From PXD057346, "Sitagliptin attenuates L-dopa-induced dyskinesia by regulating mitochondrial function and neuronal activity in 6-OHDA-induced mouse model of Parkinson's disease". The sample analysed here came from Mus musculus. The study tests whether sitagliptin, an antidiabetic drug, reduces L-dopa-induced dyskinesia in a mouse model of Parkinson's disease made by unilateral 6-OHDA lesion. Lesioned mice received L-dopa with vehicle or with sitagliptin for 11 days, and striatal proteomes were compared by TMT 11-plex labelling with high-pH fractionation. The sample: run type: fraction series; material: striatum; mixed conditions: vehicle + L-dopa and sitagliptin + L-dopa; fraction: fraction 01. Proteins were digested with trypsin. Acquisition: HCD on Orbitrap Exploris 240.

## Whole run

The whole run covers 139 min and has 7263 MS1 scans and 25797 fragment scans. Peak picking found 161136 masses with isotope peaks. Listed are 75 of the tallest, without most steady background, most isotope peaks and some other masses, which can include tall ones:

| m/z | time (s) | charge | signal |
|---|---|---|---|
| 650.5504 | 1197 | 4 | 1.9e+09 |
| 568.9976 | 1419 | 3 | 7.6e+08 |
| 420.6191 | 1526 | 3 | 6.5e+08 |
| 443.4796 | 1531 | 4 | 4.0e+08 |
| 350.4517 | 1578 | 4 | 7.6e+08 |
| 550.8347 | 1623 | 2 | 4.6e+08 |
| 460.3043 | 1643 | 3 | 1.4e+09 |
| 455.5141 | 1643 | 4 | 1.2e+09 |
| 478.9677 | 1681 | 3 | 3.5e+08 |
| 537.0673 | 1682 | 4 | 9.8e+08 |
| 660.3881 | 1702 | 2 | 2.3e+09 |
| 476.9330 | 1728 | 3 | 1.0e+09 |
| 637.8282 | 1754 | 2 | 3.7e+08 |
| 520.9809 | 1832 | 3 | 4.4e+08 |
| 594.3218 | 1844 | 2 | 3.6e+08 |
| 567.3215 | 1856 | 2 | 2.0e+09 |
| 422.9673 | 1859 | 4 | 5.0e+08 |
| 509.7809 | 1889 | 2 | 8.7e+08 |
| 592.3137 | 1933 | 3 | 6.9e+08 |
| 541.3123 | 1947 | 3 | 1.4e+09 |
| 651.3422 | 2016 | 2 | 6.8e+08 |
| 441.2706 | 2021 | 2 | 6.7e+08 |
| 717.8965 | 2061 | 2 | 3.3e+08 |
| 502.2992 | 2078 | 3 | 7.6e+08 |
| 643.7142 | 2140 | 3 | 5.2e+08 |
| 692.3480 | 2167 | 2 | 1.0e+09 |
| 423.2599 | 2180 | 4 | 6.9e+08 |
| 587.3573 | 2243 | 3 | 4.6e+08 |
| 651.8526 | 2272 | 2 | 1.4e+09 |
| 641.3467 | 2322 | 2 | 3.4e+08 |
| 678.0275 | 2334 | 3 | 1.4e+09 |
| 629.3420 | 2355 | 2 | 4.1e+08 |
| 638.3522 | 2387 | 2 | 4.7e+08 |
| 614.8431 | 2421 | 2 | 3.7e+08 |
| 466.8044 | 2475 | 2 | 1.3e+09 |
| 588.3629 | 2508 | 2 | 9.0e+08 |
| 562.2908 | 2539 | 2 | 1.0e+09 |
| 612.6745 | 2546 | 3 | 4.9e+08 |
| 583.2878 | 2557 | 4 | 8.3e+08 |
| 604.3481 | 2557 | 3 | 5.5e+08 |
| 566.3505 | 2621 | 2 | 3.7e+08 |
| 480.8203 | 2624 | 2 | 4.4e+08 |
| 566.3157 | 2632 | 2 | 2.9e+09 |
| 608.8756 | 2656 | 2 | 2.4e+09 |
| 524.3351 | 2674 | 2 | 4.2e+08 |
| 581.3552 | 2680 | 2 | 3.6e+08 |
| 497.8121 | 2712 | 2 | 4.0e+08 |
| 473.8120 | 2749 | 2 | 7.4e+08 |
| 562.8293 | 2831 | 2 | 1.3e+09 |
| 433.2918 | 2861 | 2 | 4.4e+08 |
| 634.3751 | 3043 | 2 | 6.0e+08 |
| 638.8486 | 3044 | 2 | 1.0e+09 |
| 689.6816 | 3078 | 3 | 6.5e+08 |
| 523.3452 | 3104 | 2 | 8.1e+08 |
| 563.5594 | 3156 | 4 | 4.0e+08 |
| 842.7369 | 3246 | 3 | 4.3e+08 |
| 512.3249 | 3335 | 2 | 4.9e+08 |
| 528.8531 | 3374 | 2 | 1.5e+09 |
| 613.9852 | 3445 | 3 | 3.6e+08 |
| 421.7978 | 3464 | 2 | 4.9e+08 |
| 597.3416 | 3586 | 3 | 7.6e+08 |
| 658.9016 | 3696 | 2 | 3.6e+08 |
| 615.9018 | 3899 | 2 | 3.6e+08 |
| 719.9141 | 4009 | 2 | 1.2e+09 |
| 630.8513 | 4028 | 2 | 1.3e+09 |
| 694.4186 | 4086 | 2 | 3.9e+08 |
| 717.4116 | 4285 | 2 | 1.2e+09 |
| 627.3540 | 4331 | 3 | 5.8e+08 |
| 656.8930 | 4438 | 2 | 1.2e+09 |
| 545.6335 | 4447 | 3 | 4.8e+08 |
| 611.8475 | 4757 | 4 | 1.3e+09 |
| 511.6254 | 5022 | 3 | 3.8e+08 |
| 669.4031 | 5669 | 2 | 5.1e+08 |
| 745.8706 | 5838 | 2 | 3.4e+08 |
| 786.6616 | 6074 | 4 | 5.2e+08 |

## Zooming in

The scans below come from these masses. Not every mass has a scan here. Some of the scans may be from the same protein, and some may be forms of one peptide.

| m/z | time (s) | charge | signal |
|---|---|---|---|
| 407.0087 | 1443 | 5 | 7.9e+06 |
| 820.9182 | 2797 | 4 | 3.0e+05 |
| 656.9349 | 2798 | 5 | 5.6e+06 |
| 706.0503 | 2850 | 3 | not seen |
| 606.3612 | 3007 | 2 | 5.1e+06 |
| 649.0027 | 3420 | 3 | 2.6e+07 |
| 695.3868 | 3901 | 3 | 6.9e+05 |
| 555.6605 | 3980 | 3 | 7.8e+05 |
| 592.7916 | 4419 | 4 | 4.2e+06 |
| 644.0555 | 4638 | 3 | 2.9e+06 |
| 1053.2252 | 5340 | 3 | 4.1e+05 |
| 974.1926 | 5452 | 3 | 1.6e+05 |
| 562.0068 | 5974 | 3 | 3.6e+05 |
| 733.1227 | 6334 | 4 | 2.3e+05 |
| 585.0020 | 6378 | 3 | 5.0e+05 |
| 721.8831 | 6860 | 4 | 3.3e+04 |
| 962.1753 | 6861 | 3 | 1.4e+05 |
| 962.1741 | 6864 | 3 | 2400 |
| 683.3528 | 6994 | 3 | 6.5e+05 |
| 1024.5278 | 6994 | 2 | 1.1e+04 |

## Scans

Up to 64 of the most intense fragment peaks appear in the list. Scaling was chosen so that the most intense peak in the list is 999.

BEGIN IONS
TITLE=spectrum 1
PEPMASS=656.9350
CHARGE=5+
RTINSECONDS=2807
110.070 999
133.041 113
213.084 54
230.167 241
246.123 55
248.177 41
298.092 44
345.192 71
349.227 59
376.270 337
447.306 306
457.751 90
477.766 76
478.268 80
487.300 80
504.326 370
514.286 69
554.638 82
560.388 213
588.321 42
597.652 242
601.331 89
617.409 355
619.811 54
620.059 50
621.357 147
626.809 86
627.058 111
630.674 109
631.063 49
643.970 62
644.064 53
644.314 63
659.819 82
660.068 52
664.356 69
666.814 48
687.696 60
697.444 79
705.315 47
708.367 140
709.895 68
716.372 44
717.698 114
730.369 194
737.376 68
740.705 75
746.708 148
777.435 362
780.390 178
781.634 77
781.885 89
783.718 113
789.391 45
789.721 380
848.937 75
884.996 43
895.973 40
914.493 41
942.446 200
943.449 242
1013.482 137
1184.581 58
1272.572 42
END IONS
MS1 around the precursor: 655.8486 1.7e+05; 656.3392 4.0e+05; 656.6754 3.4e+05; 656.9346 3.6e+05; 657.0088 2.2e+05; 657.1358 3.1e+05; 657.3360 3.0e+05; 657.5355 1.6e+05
ID: (+229.16)-DFTTREVK(+229.16)PEEVTC(+57.02)SEHC(+57.02)LQK(+229.16)
Certainty: 0.99
Protein: Mitochondrial import inner membrane translocase subunit Tim9 (Timm9, Q9WV98)
What each peak is:
- imm(H), 110.07
- imm(C(cam)), 133.04
- whole tag, 230.17
- internal-HC(+57.02), 298.09
- b1, 345.19
- y1, 376.27
- y5++, 457.75
- y2-NH3, 487.30
- y2, 504.33
- b10+++, 554.64
- b11+++, 597.65
- y3, 617.41
- b12+++, 630.67
- b13+++, 664.36
- b8-NH3++, 709.90
- b14+++, 717.70
- b15+++, 746.71
- y4, 777.44
- b16+++, 789.72
- b11++, 895.97
- y5, 914.49
- y8-H2O, 1272.57

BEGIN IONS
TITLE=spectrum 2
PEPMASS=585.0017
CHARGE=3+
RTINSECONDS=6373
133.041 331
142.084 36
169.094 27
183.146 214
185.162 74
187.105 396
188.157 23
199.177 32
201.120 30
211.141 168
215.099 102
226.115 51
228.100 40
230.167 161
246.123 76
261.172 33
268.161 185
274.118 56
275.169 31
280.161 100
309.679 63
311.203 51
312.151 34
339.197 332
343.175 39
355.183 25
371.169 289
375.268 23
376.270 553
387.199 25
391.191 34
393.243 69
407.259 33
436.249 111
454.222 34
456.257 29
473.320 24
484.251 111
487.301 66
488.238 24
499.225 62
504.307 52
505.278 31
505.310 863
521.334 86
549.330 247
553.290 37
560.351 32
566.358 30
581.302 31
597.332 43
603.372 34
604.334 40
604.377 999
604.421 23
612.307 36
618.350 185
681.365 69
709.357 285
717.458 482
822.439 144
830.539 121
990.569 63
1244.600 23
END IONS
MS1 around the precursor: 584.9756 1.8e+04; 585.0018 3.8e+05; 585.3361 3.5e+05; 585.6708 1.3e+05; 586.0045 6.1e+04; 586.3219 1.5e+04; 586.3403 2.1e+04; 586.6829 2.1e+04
ID: DVPLGAPLC(+57.02)IIVEK(+229.16)
Certainty: 0.99
Protein: Dihydrolipoyllysine-residue acetyltransferase component of pyruvate dehydrogenase complex, mitochondrial (Dlat, Q8BMF4)
What each peak is:
- imm(C(cam)), 133.04
- internal-AP, 169.09
- internal-PL-CO, 183.15
- a2, 187.11
- internal-PL, 211.14
- b2, 215.10
- internal-GAP, 226.12
- whole tag, 230.17
- internal-LC(+57.02)-CO, 246.12
- internal-PLG, 268.16
- internal-LC(+57.02), 274.12
- b3, 312.15
- internal-PLGA, 339.20
- internal-PLC(+57.02), 371.17
- y1, 376.27
- internal-LC(+57.02)I, 387.20
- y5-NH3++, 407.26
- internal-PLGAP, 436.25
- internal-PLC(+57.02)I, 484.25
- y2-H2O, 487.30
- y2, 505.31
- internal-PLGAPL, 549.33
- b6, 553.29
- internal-PLC(+57.02)II, 597.33
- y3, 604.38
- y4, 717.46
- y5, 830.54
- y6, 990.57

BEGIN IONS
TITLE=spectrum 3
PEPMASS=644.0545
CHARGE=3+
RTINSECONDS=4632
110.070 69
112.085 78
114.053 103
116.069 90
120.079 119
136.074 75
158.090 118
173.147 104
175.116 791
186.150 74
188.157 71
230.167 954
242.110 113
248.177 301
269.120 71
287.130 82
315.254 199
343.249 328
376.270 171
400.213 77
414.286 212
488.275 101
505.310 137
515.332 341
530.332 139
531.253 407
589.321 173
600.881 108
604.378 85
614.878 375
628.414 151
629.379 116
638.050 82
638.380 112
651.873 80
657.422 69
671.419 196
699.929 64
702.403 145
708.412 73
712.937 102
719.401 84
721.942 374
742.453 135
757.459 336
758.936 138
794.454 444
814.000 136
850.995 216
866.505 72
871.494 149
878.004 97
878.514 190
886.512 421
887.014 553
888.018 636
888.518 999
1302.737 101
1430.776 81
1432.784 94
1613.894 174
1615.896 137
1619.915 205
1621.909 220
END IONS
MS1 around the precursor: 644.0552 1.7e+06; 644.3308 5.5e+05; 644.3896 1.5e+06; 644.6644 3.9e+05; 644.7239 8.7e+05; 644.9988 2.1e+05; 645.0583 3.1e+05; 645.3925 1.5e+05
ID: (+229.16)-LATLNEK(+229.16)LTALER
Certainty: 0.99
Protein: Protein BRICK1 (Brk1, Q91VR8)
What each peak is:
- imm(R-NH3), 112.09
- y1-NH3, 158.09
- y1, 175.12
- whole tag, 230.17
- y2-NH3, 287.13
- a1, 315.25
- b1, 343.25
- y3-NH3, 400.21
- b2, 414.29
- y4, 488.28
- b3, 515.33
- y7++, 530.33
- y5, 589.32
- b7++, 614.88
- b4, 628.41
- prec-H2O+++, 638.05
- prec-NH3+++, 638.38
- y9++, 651.87
- b8++, 671.42
- y6, 702.40
- y10++, 708.41
- b9-H2O++, 712.94
- b9++, 721.94
- b5, 742.45
- b10++, 757.46
- y11++, 758.94
- y12++, 794.45
- b11++, 814.00
- b6, 871.49
- b12++, 878.51
- y9, 1302.74

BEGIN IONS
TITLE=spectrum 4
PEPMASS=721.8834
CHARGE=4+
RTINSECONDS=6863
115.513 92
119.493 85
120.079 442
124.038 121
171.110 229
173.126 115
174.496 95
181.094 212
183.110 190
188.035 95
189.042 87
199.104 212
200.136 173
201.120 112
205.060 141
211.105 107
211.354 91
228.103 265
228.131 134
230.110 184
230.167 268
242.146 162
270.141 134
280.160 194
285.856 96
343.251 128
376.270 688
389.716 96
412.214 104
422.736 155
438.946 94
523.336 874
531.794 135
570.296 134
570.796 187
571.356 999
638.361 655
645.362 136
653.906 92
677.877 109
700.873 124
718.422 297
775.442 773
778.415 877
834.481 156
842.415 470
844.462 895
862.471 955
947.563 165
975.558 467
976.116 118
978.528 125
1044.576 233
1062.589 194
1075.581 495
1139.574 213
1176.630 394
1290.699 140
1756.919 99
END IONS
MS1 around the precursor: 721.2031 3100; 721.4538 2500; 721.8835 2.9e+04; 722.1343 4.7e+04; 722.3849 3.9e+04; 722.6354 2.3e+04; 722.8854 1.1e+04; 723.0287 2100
ID: (+229.16)-LLDFGSLSNLQVTQPTVGM(+15.99)N(+0.98)FK(+229.16)
Certainty: 0.99
Protein: Small ribosomal subunit protein eS17 (Rps17, P63276)
What each peak is:
- imm(F), 120.08
- internal-PT-CO, 171.11
- internal-SL-CO, 173.13
- internal-PT-H2O, 181.09
- internal-SL-H2O, 183.11
- internal-PT, 199.10
- internal-NL-CO, 200.14
- internal-SL, 201.12
- internal-GM(+15.99), 205.06
- internal-NL, 228.13
- internal-TQ, 230.11
- whole tag, 230.17
- internal-LQ, 242.15
- b1, 343.25
- y1, 376.27
- y2, 523.34
- y8++, 570.30
- y8++ iso1, 570.80
- b3, 571.36
- y3, 638.36
- b4, 718.42
- b5, 775.44
- y5-CH4SO, 778.42
- a6, 834.48
- y5, 842.42
- b6-H2O, 844.46
- b6, 862.47
- a7, 947.56
- b7, 975.56
- y7-CH4SO, 978.53
- b8-H2O, 1044.58
- b8, 1062.59
- y8-CH4SO, 1075.58
- y8, 1139.57
- b9, 1176.63

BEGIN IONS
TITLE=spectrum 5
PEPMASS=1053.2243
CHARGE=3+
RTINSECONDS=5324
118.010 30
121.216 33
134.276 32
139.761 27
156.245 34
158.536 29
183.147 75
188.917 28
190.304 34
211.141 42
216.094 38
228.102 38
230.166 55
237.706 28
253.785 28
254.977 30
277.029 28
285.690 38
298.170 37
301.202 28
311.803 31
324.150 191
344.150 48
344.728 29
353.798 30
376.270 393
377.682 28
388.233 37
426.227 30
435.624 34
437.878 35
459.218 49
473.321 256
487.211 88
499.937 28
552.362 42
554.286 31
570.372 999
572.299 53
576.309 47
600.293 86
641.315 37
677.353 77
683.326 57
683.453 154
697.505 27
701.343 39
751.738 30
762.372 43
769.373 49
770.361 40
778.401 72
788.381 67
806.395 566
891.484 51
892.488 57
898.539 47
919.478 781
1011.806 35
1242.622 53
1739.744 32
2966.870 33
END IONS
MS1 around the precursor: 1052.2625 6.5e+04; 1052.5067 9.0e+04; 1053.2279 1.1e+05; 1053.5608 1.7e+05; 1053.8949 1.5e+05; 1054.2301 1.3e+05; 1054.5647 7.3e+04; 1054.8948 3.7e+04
ID: (+229.16)-ASSTTELPPEYLTSPLSQQSQLPPK(+229.16)
Certainty: 0.90
Protein: Hepatocyte growth factor-regulated tyrosine kinase substrate (Hgs, Q99LI8)
What each peak is:
- internal-LP-CO, 183.15
- internal-LP, 211.14
- internal-SQ, 216.09
- whole tag, 230.17
- y3++, 285.69
- internal-SPL, 298.17
- b1, 301.20
- internal-PPE, 324.15
- internal-SQQ, 344.15
- y1, 376.27
- b2, 388.23
- internal-PLSQ, 426.23
- y2, 473.32
- internal-PPEY, 487.21
- y3-H2O, 552.36
- internal-PLSQQ, 554.29
- y3, 570.37
- b4, 576.31
- internal-PPEYL, 600.29
- internal-PLSQQS, 641.32
- b5, 677.35
- y4, 683.45
- internal-PPEYLT, 701.34
- a6, 778.40
- b6-H2O, 788.38
- b6, 806.40
- a7, 891.48
- a7 iso1, 892.49
- y6, 898.54
- b7, 919.48
- b10, 1242.62

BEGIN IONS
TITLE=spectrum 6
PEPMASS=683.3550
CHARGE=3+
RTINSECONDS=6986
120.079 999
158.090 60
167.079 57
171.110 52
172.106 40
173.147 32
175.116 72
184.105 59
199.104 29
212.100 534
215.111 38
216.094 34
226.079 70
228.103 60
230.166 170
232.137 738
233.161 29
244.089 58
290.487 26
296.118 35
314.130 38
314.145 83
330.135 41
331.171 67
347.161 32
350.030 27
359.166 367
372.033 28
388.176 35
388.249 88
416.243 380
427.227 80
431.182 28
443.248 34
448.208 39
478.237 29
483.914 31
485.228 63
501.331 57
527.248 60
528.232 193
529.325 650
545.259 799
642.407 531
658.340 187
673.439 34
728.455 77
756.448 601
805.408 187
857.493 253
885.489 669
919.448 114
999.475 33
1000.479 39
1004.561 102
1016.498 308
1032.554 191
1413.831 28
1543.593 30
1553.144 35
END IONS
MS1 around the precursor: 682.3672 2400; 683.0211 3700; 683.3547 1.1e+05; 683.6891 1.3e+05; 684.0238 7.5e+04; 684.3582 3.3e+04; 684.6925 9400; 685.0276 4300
ID: (+229.16)-WLLNEFPNFIPTDGR
Certainty: 0.99
Protein: Contactin-2 (Cntn2, Q61330)
What each peak is:
- imm(F), 120.08
- y1-NH3, 158.09
- internal-PT-CO, 171.11
- y1, 175.12
- internal-PN-CO, 184.11
- internal-PT, 199.10
- internal-PN, 212.10
- y2-NH3, 215.11
- y4-NH3++, 216.09
- internal-NE-H2O, 226.08
- whole tag, 230.17
- y2, 232.14
- internal-NE, 244.09
- internal-PTD-H2O, 296.12
- internal-PTD, 314.13
- y3-NH3, 330.14
- y3, 347.16
- internal-FPN, 359.17
- a1, 388.25
- b1, 416.24
- y4-NH3, 431.18
- y4, 448.21
- a2, 501.33
- y5-H2O, 527.25
- y5-NH3, 528.23
- b2, 529.33
- y5, 545.26
- b3, 642.41
- y6, 658.34
- a4, 728.46
- b4, 756.45
- y7, 805.41
- a5, 857.49
- b5, 885.49
- y8, 919.45
- y9-NH3, 999.48
- y9-NH3 iso1, 1000.48
- a6, 1004.56
- y9, 1016.50
- b6, 1032.55

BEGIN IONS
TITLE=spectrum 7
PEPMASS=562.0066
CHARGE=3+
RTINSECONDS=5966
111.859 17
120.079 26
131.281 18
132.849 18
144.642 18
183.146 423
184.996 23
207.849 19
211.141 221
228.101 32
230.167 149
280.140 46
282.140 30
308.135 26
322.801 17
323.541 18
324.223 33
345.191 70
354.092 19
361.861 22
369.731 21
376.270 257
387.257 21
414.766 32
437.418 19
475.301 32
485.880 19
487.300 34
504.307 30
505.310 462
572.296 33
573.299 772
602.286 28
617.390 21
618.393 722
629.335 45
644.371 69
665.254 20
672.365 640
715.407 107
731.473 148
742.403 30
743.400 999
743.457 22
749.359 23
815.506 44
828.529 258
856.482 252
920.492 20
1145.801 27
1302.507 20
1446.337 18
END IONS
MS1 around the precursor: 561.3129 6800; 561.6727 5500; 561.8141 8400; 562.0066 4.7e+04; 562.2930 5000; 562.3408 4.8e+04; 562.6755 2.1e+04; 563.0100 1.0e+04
ID: (+229.16)-DLDVALPIIEK(+229.16)
Certainty: 0.99
Protein: Putative deoxyribonuclease TATDN3 (Tatdn3, Q3U1C6)
What each peak is:
- internal-LP-CO, 183.15
- internal-LP, 211.14
- whole tag, 230.17
- internal-LPI, 324.22
- b1, 345.19
- y1, 376.27
- y5++, 414.77
- y2-H2O, 487.30
- y2, 505.31
- b3, 573.30
- y3, 618.39
- a4, 644.37
- b4, 672.37
- a5, 715.41
- y4, 731.47
- b5, 743.40
- y5, 828.53
- b6, 856.48

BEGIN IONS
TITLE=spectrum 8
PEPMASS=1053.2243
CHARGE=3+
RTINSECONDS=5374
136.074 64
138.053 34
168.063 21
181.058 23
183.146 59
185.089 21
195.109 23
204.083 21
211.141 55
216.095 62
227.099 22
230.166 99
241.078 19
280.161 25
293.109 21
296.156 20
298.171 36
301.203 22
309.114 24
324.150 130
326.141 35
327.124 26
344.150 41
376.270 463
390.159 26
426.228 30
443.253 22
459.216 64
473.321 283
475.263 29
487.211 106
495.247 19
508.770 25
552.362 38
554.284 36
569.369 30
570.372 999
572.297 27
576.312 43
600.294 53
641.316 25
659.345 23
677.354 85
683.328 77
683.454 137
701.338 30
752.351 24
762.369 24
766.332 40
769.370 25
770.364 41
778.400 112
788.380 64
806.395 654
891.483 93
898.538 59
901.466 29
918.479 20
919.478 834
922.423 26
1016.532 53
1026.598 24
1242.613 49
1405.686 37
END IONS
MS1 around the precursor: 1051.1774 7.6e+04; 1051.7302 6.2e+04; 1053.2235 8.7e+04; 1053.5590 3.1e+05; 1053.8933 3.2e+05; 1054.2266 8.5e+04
The same precursor as scan 5. Shared peaks include that scan's b6, b7, b10, y1, y2, y3, y4 and y6.
ID: (+229.16)-ASSTTELPPEYLTSPLSQQSQLPPK(+229.16)
Certainty: 0.99
Protein: Hepatocyte growth factor-regulated tyrosine kinase substrate (Hgs, Q99LI8)
What each peak is:
- imm(Y), 136.07
- internal-LP-CO, 183.15
- internal-SP, 185.09
- internal-PP, 195.11
- internal-LP, 211.14
- internal-SQ, 216.10
- internal-PE, 227.10
- whole tag, 230.17
- internal-SPL-H2O, 280.16
- internal-EY, 293.11
- internal-SPL, 298.17
- b1, 301.20
- internal-PPE, 324.15
- internal-SQQ-H2O, 326.14
- internal-SQQ, 344.15
- y1, 376.27
- internal-PEY, 390.16
- internal-PLSQ, 426.23
- y2, 473.32
- b3, 475.26
- internal-PPEY, 487.21
- y3-H2O, 552.36
- internal-PLSQQ, 554.28
- y3, 570.37
- b4, 576.31
- internal-PPEYL, 600.29
- internal-PLSQQS, 641.32
- b5-H2O, 659.35
- b5, 677.35
- y4, 683.45
- internal-PPEYLT, 701.34
- a6, 778.40
- b6-H2O, 788.38
- b6, 806.40
- a7, 891.48
- y6, 898.54
- b7-H2O, 901.47
- b7, 919.48
- b8, 1016.53
- y7, 1026.60
- b10, 1242.61
- b11, 1405.69

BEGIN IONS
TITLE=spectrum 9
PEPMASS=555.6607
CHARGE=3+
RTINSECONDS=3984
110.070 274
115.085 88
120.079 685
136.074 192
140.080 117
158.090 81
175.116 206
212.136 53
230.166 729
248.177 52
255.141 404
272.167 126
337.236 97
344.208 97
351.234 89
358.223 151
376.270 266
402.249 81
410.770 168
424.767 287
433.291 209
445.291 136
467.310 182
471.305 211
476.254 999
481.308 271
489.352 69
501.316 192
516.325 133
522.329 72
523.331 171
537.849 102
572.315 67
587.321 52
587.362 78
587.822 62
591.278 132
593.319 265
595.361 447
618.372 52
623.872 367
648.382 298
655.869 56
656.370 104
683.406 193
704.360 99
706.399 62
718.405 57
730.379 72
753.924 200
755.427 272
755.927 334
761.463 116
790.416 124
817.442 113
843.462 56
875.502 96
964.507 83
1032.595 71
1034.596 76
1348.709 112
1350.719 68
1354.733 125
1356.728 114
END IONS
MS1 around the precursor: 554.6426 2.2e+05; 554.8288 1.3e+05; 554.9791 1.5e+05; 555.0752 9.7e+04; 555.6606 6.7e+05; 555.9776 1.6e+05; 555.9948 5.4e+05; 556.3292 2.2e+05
ID: (+229.16)-NK(+229.16)FLIDGFPR
Certainty: 0.99
Protein: UMP-CMP kinase (Cmpk1, Q9DBP5)
What each peak is:
- imm(F), 120.08
- y1-NH3, 158.09
- y1, 175.12
- whole tag, 230.17
- y2-NH3, 255.14
- y2, 272.17
- b1, 344.21
- b2++, 351.23
- b3++, 424.77
- y4, 476.25
- b4++, 481.31
- b5++, 537.85
- y5, 591.28
- b6++, 595.36
- b7++, 623.87
- y6, 704.36
- y7, 817.44
- y8, 964.51

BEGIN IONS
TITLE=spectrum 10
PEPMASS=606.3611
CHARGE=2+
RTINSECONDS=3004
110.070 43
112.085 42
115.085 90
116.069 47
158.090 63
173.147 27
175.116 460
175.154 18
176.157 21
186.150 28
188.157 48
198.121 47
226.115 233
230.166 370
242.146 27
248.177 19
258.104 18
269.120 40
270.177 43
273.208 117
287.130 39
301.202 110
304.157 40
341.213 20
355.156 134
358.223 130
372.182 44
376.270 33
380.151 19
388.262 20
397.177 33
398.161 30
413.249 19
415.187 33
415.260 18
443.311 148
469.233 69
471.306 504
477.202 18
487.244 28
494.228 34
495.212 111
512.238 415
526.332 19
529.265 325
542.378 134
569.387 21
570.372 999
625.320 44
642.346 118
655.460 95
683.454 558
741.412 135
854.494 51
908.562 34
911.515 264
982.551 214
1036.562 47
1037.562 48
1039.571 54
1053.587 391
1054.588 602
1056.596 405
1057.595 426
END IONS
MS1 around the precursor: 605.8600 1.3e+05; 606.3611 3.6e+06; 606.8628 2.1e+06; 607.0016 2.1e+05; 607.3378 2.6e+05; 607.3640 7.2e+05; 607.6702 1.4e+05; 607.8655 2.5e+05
ID: (+229.16)-AGLVIPQER
Certainty: 0.99
Protein: Large ribosomal subunit protein mL45 (Mrpl45, Q9D0Q7)
What each peak is:
- imm(R-NH3), 112.09
- y1-NH3, 158.09
- y1, 175.12
- internal-PQ-CO, 198.12
- internal-PQ, 226.12
- whole tag, 230.17
- internal-QE, 258.10
- internal-GLV, 270.18
- a1, 273.21
- y2-NH3, 287.13
- b1, 301.20
- y2, 304.16
- internal-PQE, 355.16
- b2, 358.22
- y3-NH3, 415.19
- a3, 443.31
- b3, 471.31
- y4-NH3, 512.24
- y4, 529.27
- a4, 542.38
- b4, 570.37
- y5-NH3, 625.32
- y5, 642.35
- a5, 655.46
- b5, 683.45
- y6, 741.41
- y7, 854.49
- b7, 908.56
- y8, 911.52

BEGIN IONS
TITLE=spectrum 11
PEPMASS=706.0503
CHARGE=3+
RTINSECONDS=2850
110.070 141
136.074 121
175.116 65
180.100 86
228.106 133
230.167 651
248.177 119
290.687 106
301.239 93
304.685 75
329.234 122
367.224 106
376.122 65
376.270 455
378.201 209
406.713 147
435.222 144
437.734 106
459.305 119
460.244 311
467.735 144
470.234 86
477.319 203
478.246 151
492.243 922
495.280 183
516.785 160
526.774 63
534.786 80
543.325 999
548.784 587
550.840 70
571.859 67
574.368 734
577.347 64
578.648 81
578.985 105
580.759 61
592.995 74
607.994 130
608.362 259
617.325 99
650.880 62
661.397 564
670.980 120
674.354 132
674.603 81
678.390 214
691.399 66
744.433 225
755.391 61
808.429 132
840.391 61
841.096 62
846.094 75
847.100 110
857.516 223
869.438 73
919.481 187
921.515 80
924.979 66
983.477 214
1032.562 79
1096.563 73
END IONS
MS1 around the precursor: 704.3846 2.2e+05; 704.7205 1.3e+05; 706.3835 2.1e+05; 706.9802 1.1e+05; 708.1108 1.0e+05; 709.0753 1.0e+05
ID: (+229.16)-HQLM(+15.99)GGNLVIM(+15.99)SPTK(+229.16)
Certainty: 0.99
Protein: Contactin-2 (Cntn2, Q61330)
What each peak is:
- imm(H), 110.07
- whole tag, 230.17
- b3++, 304.69
- b1, 367.22
- internal-M(+15.99)GGN, 376.12
- y1, 376.27
- b4++, 378.20
- b5++, 406.71
- b6++, 435.22
- y2-H2O, 459.31
- y2, 477.32
- b7++, 492.24
- b2, 495.28
- b8++, 548.78
- y3, 574.37
- b3, 608.36
- y4, 661.40
- b4-CH4SO, 691.40
- y5-CH4SO, 744.43
- b4, 755.39
- y5, 808.43
- y6-CH4SO, 857.52
- b6, 869.44
- b7-CH4SO, 919.48
- y6, 921.52
- b7, 983.48
- b8-CH4SO, 1032.56
- b8, 1096.56

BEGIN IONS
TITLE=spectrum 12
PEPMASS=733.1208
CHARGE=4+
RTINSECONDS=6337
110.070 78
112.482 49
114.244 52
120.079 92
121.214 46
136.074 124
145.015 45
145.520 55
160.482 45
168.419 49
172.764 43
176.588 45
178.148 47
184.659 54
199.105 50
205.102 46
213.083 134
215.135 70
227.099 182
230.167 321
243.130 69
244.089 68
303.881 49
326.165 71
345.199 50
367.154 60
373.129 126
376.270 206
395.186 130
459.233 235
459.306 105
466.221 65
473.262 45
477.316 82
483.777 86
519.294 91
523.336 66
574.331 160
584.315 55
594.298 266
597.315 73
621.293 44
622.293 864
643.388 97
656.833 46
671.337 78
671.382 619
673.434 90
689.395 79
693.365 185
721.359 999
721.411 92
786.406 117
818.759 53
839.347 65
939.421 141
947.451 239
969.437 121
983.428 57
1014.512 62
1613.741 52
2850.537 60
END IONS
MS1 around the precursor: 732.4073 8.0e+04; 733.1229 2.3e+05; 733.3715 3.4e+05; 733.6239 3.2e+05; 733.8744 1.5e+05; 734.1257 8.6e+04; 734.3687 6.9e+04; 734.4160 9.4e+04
ID: none found

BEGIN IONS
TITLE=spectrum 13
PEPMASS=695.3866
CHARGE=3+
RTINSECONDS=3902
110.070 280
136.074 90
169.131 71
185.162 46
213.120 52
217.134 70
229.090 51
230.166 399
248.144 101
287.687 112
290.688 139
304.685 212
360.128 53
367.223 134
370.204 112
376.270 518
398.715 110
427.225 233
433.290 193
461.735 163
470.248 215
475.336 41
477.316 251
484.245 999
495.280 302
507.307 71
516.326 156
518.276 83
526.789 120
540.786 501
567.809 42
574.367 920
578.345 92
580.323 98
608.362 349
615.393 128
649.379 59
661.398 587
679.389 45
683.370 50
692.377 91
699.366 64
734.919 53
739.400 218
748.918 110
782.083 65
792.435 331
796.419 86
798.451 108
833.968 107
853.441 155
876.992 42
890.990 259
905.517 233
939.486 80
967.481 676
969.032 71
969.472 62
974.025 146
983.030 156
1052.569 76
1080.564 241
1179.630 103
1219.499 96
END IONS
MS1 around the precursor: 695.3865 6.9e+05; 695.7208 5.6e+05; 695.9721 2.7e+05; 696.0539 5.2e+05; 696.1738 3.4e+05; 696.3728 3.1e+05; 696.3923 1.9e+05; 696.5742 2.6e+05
Compared with scan 11, this peptide measures about 31.99 Da lighter. Shared peaks include scan 11's b1, b2, b3, b3++, y1, y2, y3 and y4.
ID: (+229.16)-HQLMGGNLVIMSPTK(+229.16)
Certainty: 0.99
Protein: Contactin-2 (Cntn2, Q61330)
What each peak is:
- imm(H), 110.07
- internal-GGN, 229.09
- whole tag, 230.17
- b2++, 248.14
- y3++, 287.69
- b3++, 304.69
- internal-MGGN, 360.13
- b1, 367.22
- b4++, 370.20
- y1, 376.27
- b5++, 398.72
- b6++, 427.23
- y2, 477.32
- b7++, 484.25
- b2, 495.28
- b8++, 540.79
- y3, 574.37
- b3, 608.36
- y4, 661.40
- b4, 739.40
- y5, 792.44
- b5, 796.42
- b6, 853.44
- y6, 905.52
- a7, 939.49
- b7, 967.48
- a8, 1052.57
- b8, 1080.56
- b9, 1179.63

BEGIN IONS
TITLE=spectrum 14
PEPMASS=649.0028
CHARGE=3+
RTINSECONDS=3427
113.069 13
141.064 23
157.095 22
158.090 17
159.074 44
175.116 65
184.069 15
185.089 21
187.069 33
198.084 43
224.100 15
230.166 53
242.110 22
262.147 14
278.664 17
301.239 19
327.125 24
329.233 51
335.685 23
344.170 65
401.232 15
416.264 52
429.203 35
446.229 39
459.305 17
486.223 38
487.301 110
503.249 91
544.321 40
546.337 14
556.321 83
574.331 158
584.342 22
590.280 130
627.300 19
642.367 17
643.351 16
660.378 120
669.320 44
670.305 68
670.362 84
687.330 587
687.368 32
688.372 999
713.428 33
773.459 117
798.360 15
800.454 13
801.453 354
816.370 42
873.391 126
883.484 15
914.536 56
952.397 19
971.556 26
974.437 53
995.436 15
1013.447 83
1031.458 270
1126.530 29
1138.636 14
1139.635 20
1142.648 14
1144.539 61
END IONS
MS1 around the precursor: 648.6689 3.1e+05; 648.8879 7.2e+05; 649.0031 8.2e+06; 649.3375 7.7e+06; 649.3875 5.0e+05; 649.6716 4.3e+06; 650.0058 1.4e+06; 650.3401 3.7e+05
ID: (+229.16)-VSASNILGTGEPSGPSSR
Certainty: 0.99
Protein: Contactin-2 (Cntn2, Q61330)
What each peak is:
- internal-SA-H2O, 141.06
- internal-PS-CO, 157.10
- y1-NH3, 158.09
- internal-SA, 159.07
- y1, 175.12
- internal-PS, 185.09
- internal-GE, 187.07
- internal-PSG-H2O, 224.10
- whole tag, 230.17
- internal-PSG, 242.11
- y2, 262.15
- a1, 301.24
- b1, 329.23
- y7++, 344.17
- b2, 416.26
- y4-NH3, 429.20
- y4, 446.23
- a3, 459.31
- y5-NH3, 486.22
- b3, 487.30
- y5, 503.25
- a4, 546.34
- b4-H2O, 556.32
- b4, 574.33
- y6, 590.28
- a5, 660.38
- y7-H2O, 669.32
- y7-NH3, 670.31
- b5-H2O, 670.36
- y7, 687.33
- b5, 688.37
- a6, 773.46
- y8-H2O, 798.36
- b6, 801.45
- y8, 816.37
- y9, 873.39
- b7, 914.54
- b8, 971.56
- y10, 974.44
- y11-H2O, 1013.45
- y11, 1031.46
- y12-H2O, 1126.53
- y12, 1144.54

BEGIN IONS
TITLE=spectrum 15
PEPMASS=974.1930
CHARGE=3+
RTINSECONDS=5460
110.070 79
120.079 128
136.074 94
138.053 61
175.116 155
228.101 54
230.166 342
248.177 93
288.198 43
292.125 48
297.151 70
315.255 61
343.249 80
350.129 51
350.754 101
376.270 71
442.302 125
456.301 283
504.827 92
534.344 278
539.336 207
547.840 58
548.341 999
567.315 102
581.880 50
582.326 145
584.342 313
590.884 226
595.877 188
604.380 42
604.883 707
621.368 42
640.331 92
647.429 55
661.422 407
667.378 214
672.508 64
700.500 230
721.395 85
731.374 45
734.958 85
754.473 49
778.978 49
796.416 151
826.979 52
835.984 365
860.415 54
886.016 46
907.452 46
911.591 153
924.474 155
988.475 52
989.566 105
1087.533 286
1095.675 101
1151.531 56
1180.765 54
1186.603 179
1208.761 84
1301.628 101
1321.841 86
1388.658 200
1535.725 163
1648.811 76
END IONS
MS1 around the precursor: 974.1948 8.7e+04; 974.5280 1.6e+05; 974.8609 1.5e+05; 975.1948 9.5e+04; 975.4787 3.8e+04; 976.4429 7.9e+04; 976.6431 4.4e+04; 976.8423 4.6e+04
ID: (+229.16)-LK(+229.16)PNPSLLFSDVYQEM(+15.99)PAQLR
Certainty: 0.99
Protein: 2-oxoisovalerate dehydrogenase subunit alpha, mitochondrial (Bckdha, P50136)
What each peak is:
- imm(F), 120.08
- imm(Y), 136.07
- y1, 175.12
- whole tag, 230.17
- y2, 288.20
- internal-YQ, 292.13
- internal-PAQ, 297.15
- a1, 315.26
- b1, 343.25
- internal-FSD, 350.13
- b2++, 350.75
- b4++, 456.30
- b5++, 504.83
- b6-H2O++, 539.34
- b6++, 548.34
- y5-NH3, 567.32
- y5, 584.34
- b7-H2O++, 595.88
- b7++, 604.88
- b8++, 661.42
- y6-CH4SO, 667.38
- a2, 672.51
- b2, 700.50
- y6, 731.37
- b9++, 734.96
- y7-CH4SO, 796.42
- b11-H2O++, 826.98
- b11++, 835.98
- y7, 860.42
- b4, 911.59
- y8-CH4SO, 924.47
- y8, 988.48
- y9-CH4SO, 1087.53
- b6, 1095.68
- y9, 1151.53
- a7, 1180.77
- y10-CH4SO, 1186.60
- b7, 1208.76
- y11-CH4SO, 1301.63
- b8, 1321.84
- y12-CH4SO, 1388.66
- y13-CH4SO, 1535.73
- y14-CH4SO, 1648.81

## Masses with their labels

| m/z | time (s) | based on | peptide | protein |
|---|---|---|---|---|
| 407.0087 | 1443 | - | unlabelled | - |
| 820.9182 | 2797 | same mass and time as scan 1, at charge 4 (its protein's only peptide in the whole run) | (+229.16)-DFTTREVK(+229.16)PEEVTC(+57.02)SEHC(+57.02)LQK(+229.16) | Timm9 (rests on one peptide) |
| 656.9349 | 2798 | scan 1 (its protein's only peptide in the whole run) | (+229.16)-DFTTREVK(+229.16)PEEVTC(+57.02)SEHC(+57.02)LQK(+229.16) | Timm9 (rests on one peptide) |
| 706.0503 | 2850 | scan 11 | (+229.16)-HQLM(+15.99)GGNLVIM(+15.99)SPTK(+229.16) | Cntn2 |
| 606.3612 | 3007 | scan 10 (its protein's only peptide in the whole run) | (+229.16)-AGLVIPQER | Mrpl45 (rests on one peptide) |
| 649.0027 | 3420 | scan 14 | (+229.16)-VSASNILGTGEPSGPSSR | Cntn2 |
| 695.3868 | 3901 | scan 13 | (+229.16)-HQLMGGNLVIMSPTK(+229.16) | Cntn2 |
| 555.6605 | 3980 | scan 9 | (+229.16)-NK(+229.16)FLIDGFPR | Cmpk1 |
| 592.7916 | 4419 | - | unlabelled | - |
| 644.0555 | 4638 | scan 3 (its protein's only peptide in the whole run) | (+229.16)-LATLNEK(+229.16)LTALER | Brk1 (rests on one peptide) |
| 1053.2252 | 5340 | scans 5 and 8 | (+229.16)-ASSTTELPPEYLTSPLSQQSQLPPK(+229.16) | Hgs |
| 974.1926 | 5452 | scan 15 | (+229.16)-LK(+229.16)PNPSLLFSDVYQEM(+15.99)PAQLR | Bckdha |
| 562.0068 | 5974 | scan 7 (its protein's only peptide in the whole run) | (+229.16)-DLDVALPIIEK(+229.16) | Tatdn3 (rests on one peptide) |
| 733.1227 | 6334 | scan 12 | unlabelled | - |
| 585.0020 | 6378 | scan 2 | DVPLGAPLC(+57.02)IIVEK(+229.16) | Dlat |
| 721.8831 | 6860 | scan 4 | (+229.16)-LLDFGSLSNLQVTQPTVGM(+15.99)N(+0.98)FK(+229.16) | Rps17 |
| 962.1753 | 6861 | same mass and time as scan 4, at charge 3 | (+229.16)-LLDFGSLSNLQVTQPTVGM(+15.99)N(+0.98)FK(+229.16) | Rps17 |
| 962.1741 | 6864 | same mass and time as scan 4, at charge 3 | (+229.16)-LLDFGSLSNLQVTQPTVGM(+15.99)N(+0.98)FK(+229.16) | Rps17 |
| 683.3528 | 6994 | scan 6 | (+229.16)-WLLNEFPNFIPTDGR | Cntn2 |
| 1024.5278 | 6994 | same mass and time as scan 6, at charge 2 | (+229.16)-WLLNEFPNFIPTDGR | Cntn2 |

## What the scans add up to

- Scans 6, 11, 13 and 14: 3 peptides of Contactin-2 (Cntn2, Q61330). These scans cover residues 90-104, 170-184 and 687-704 of its 1040 residues.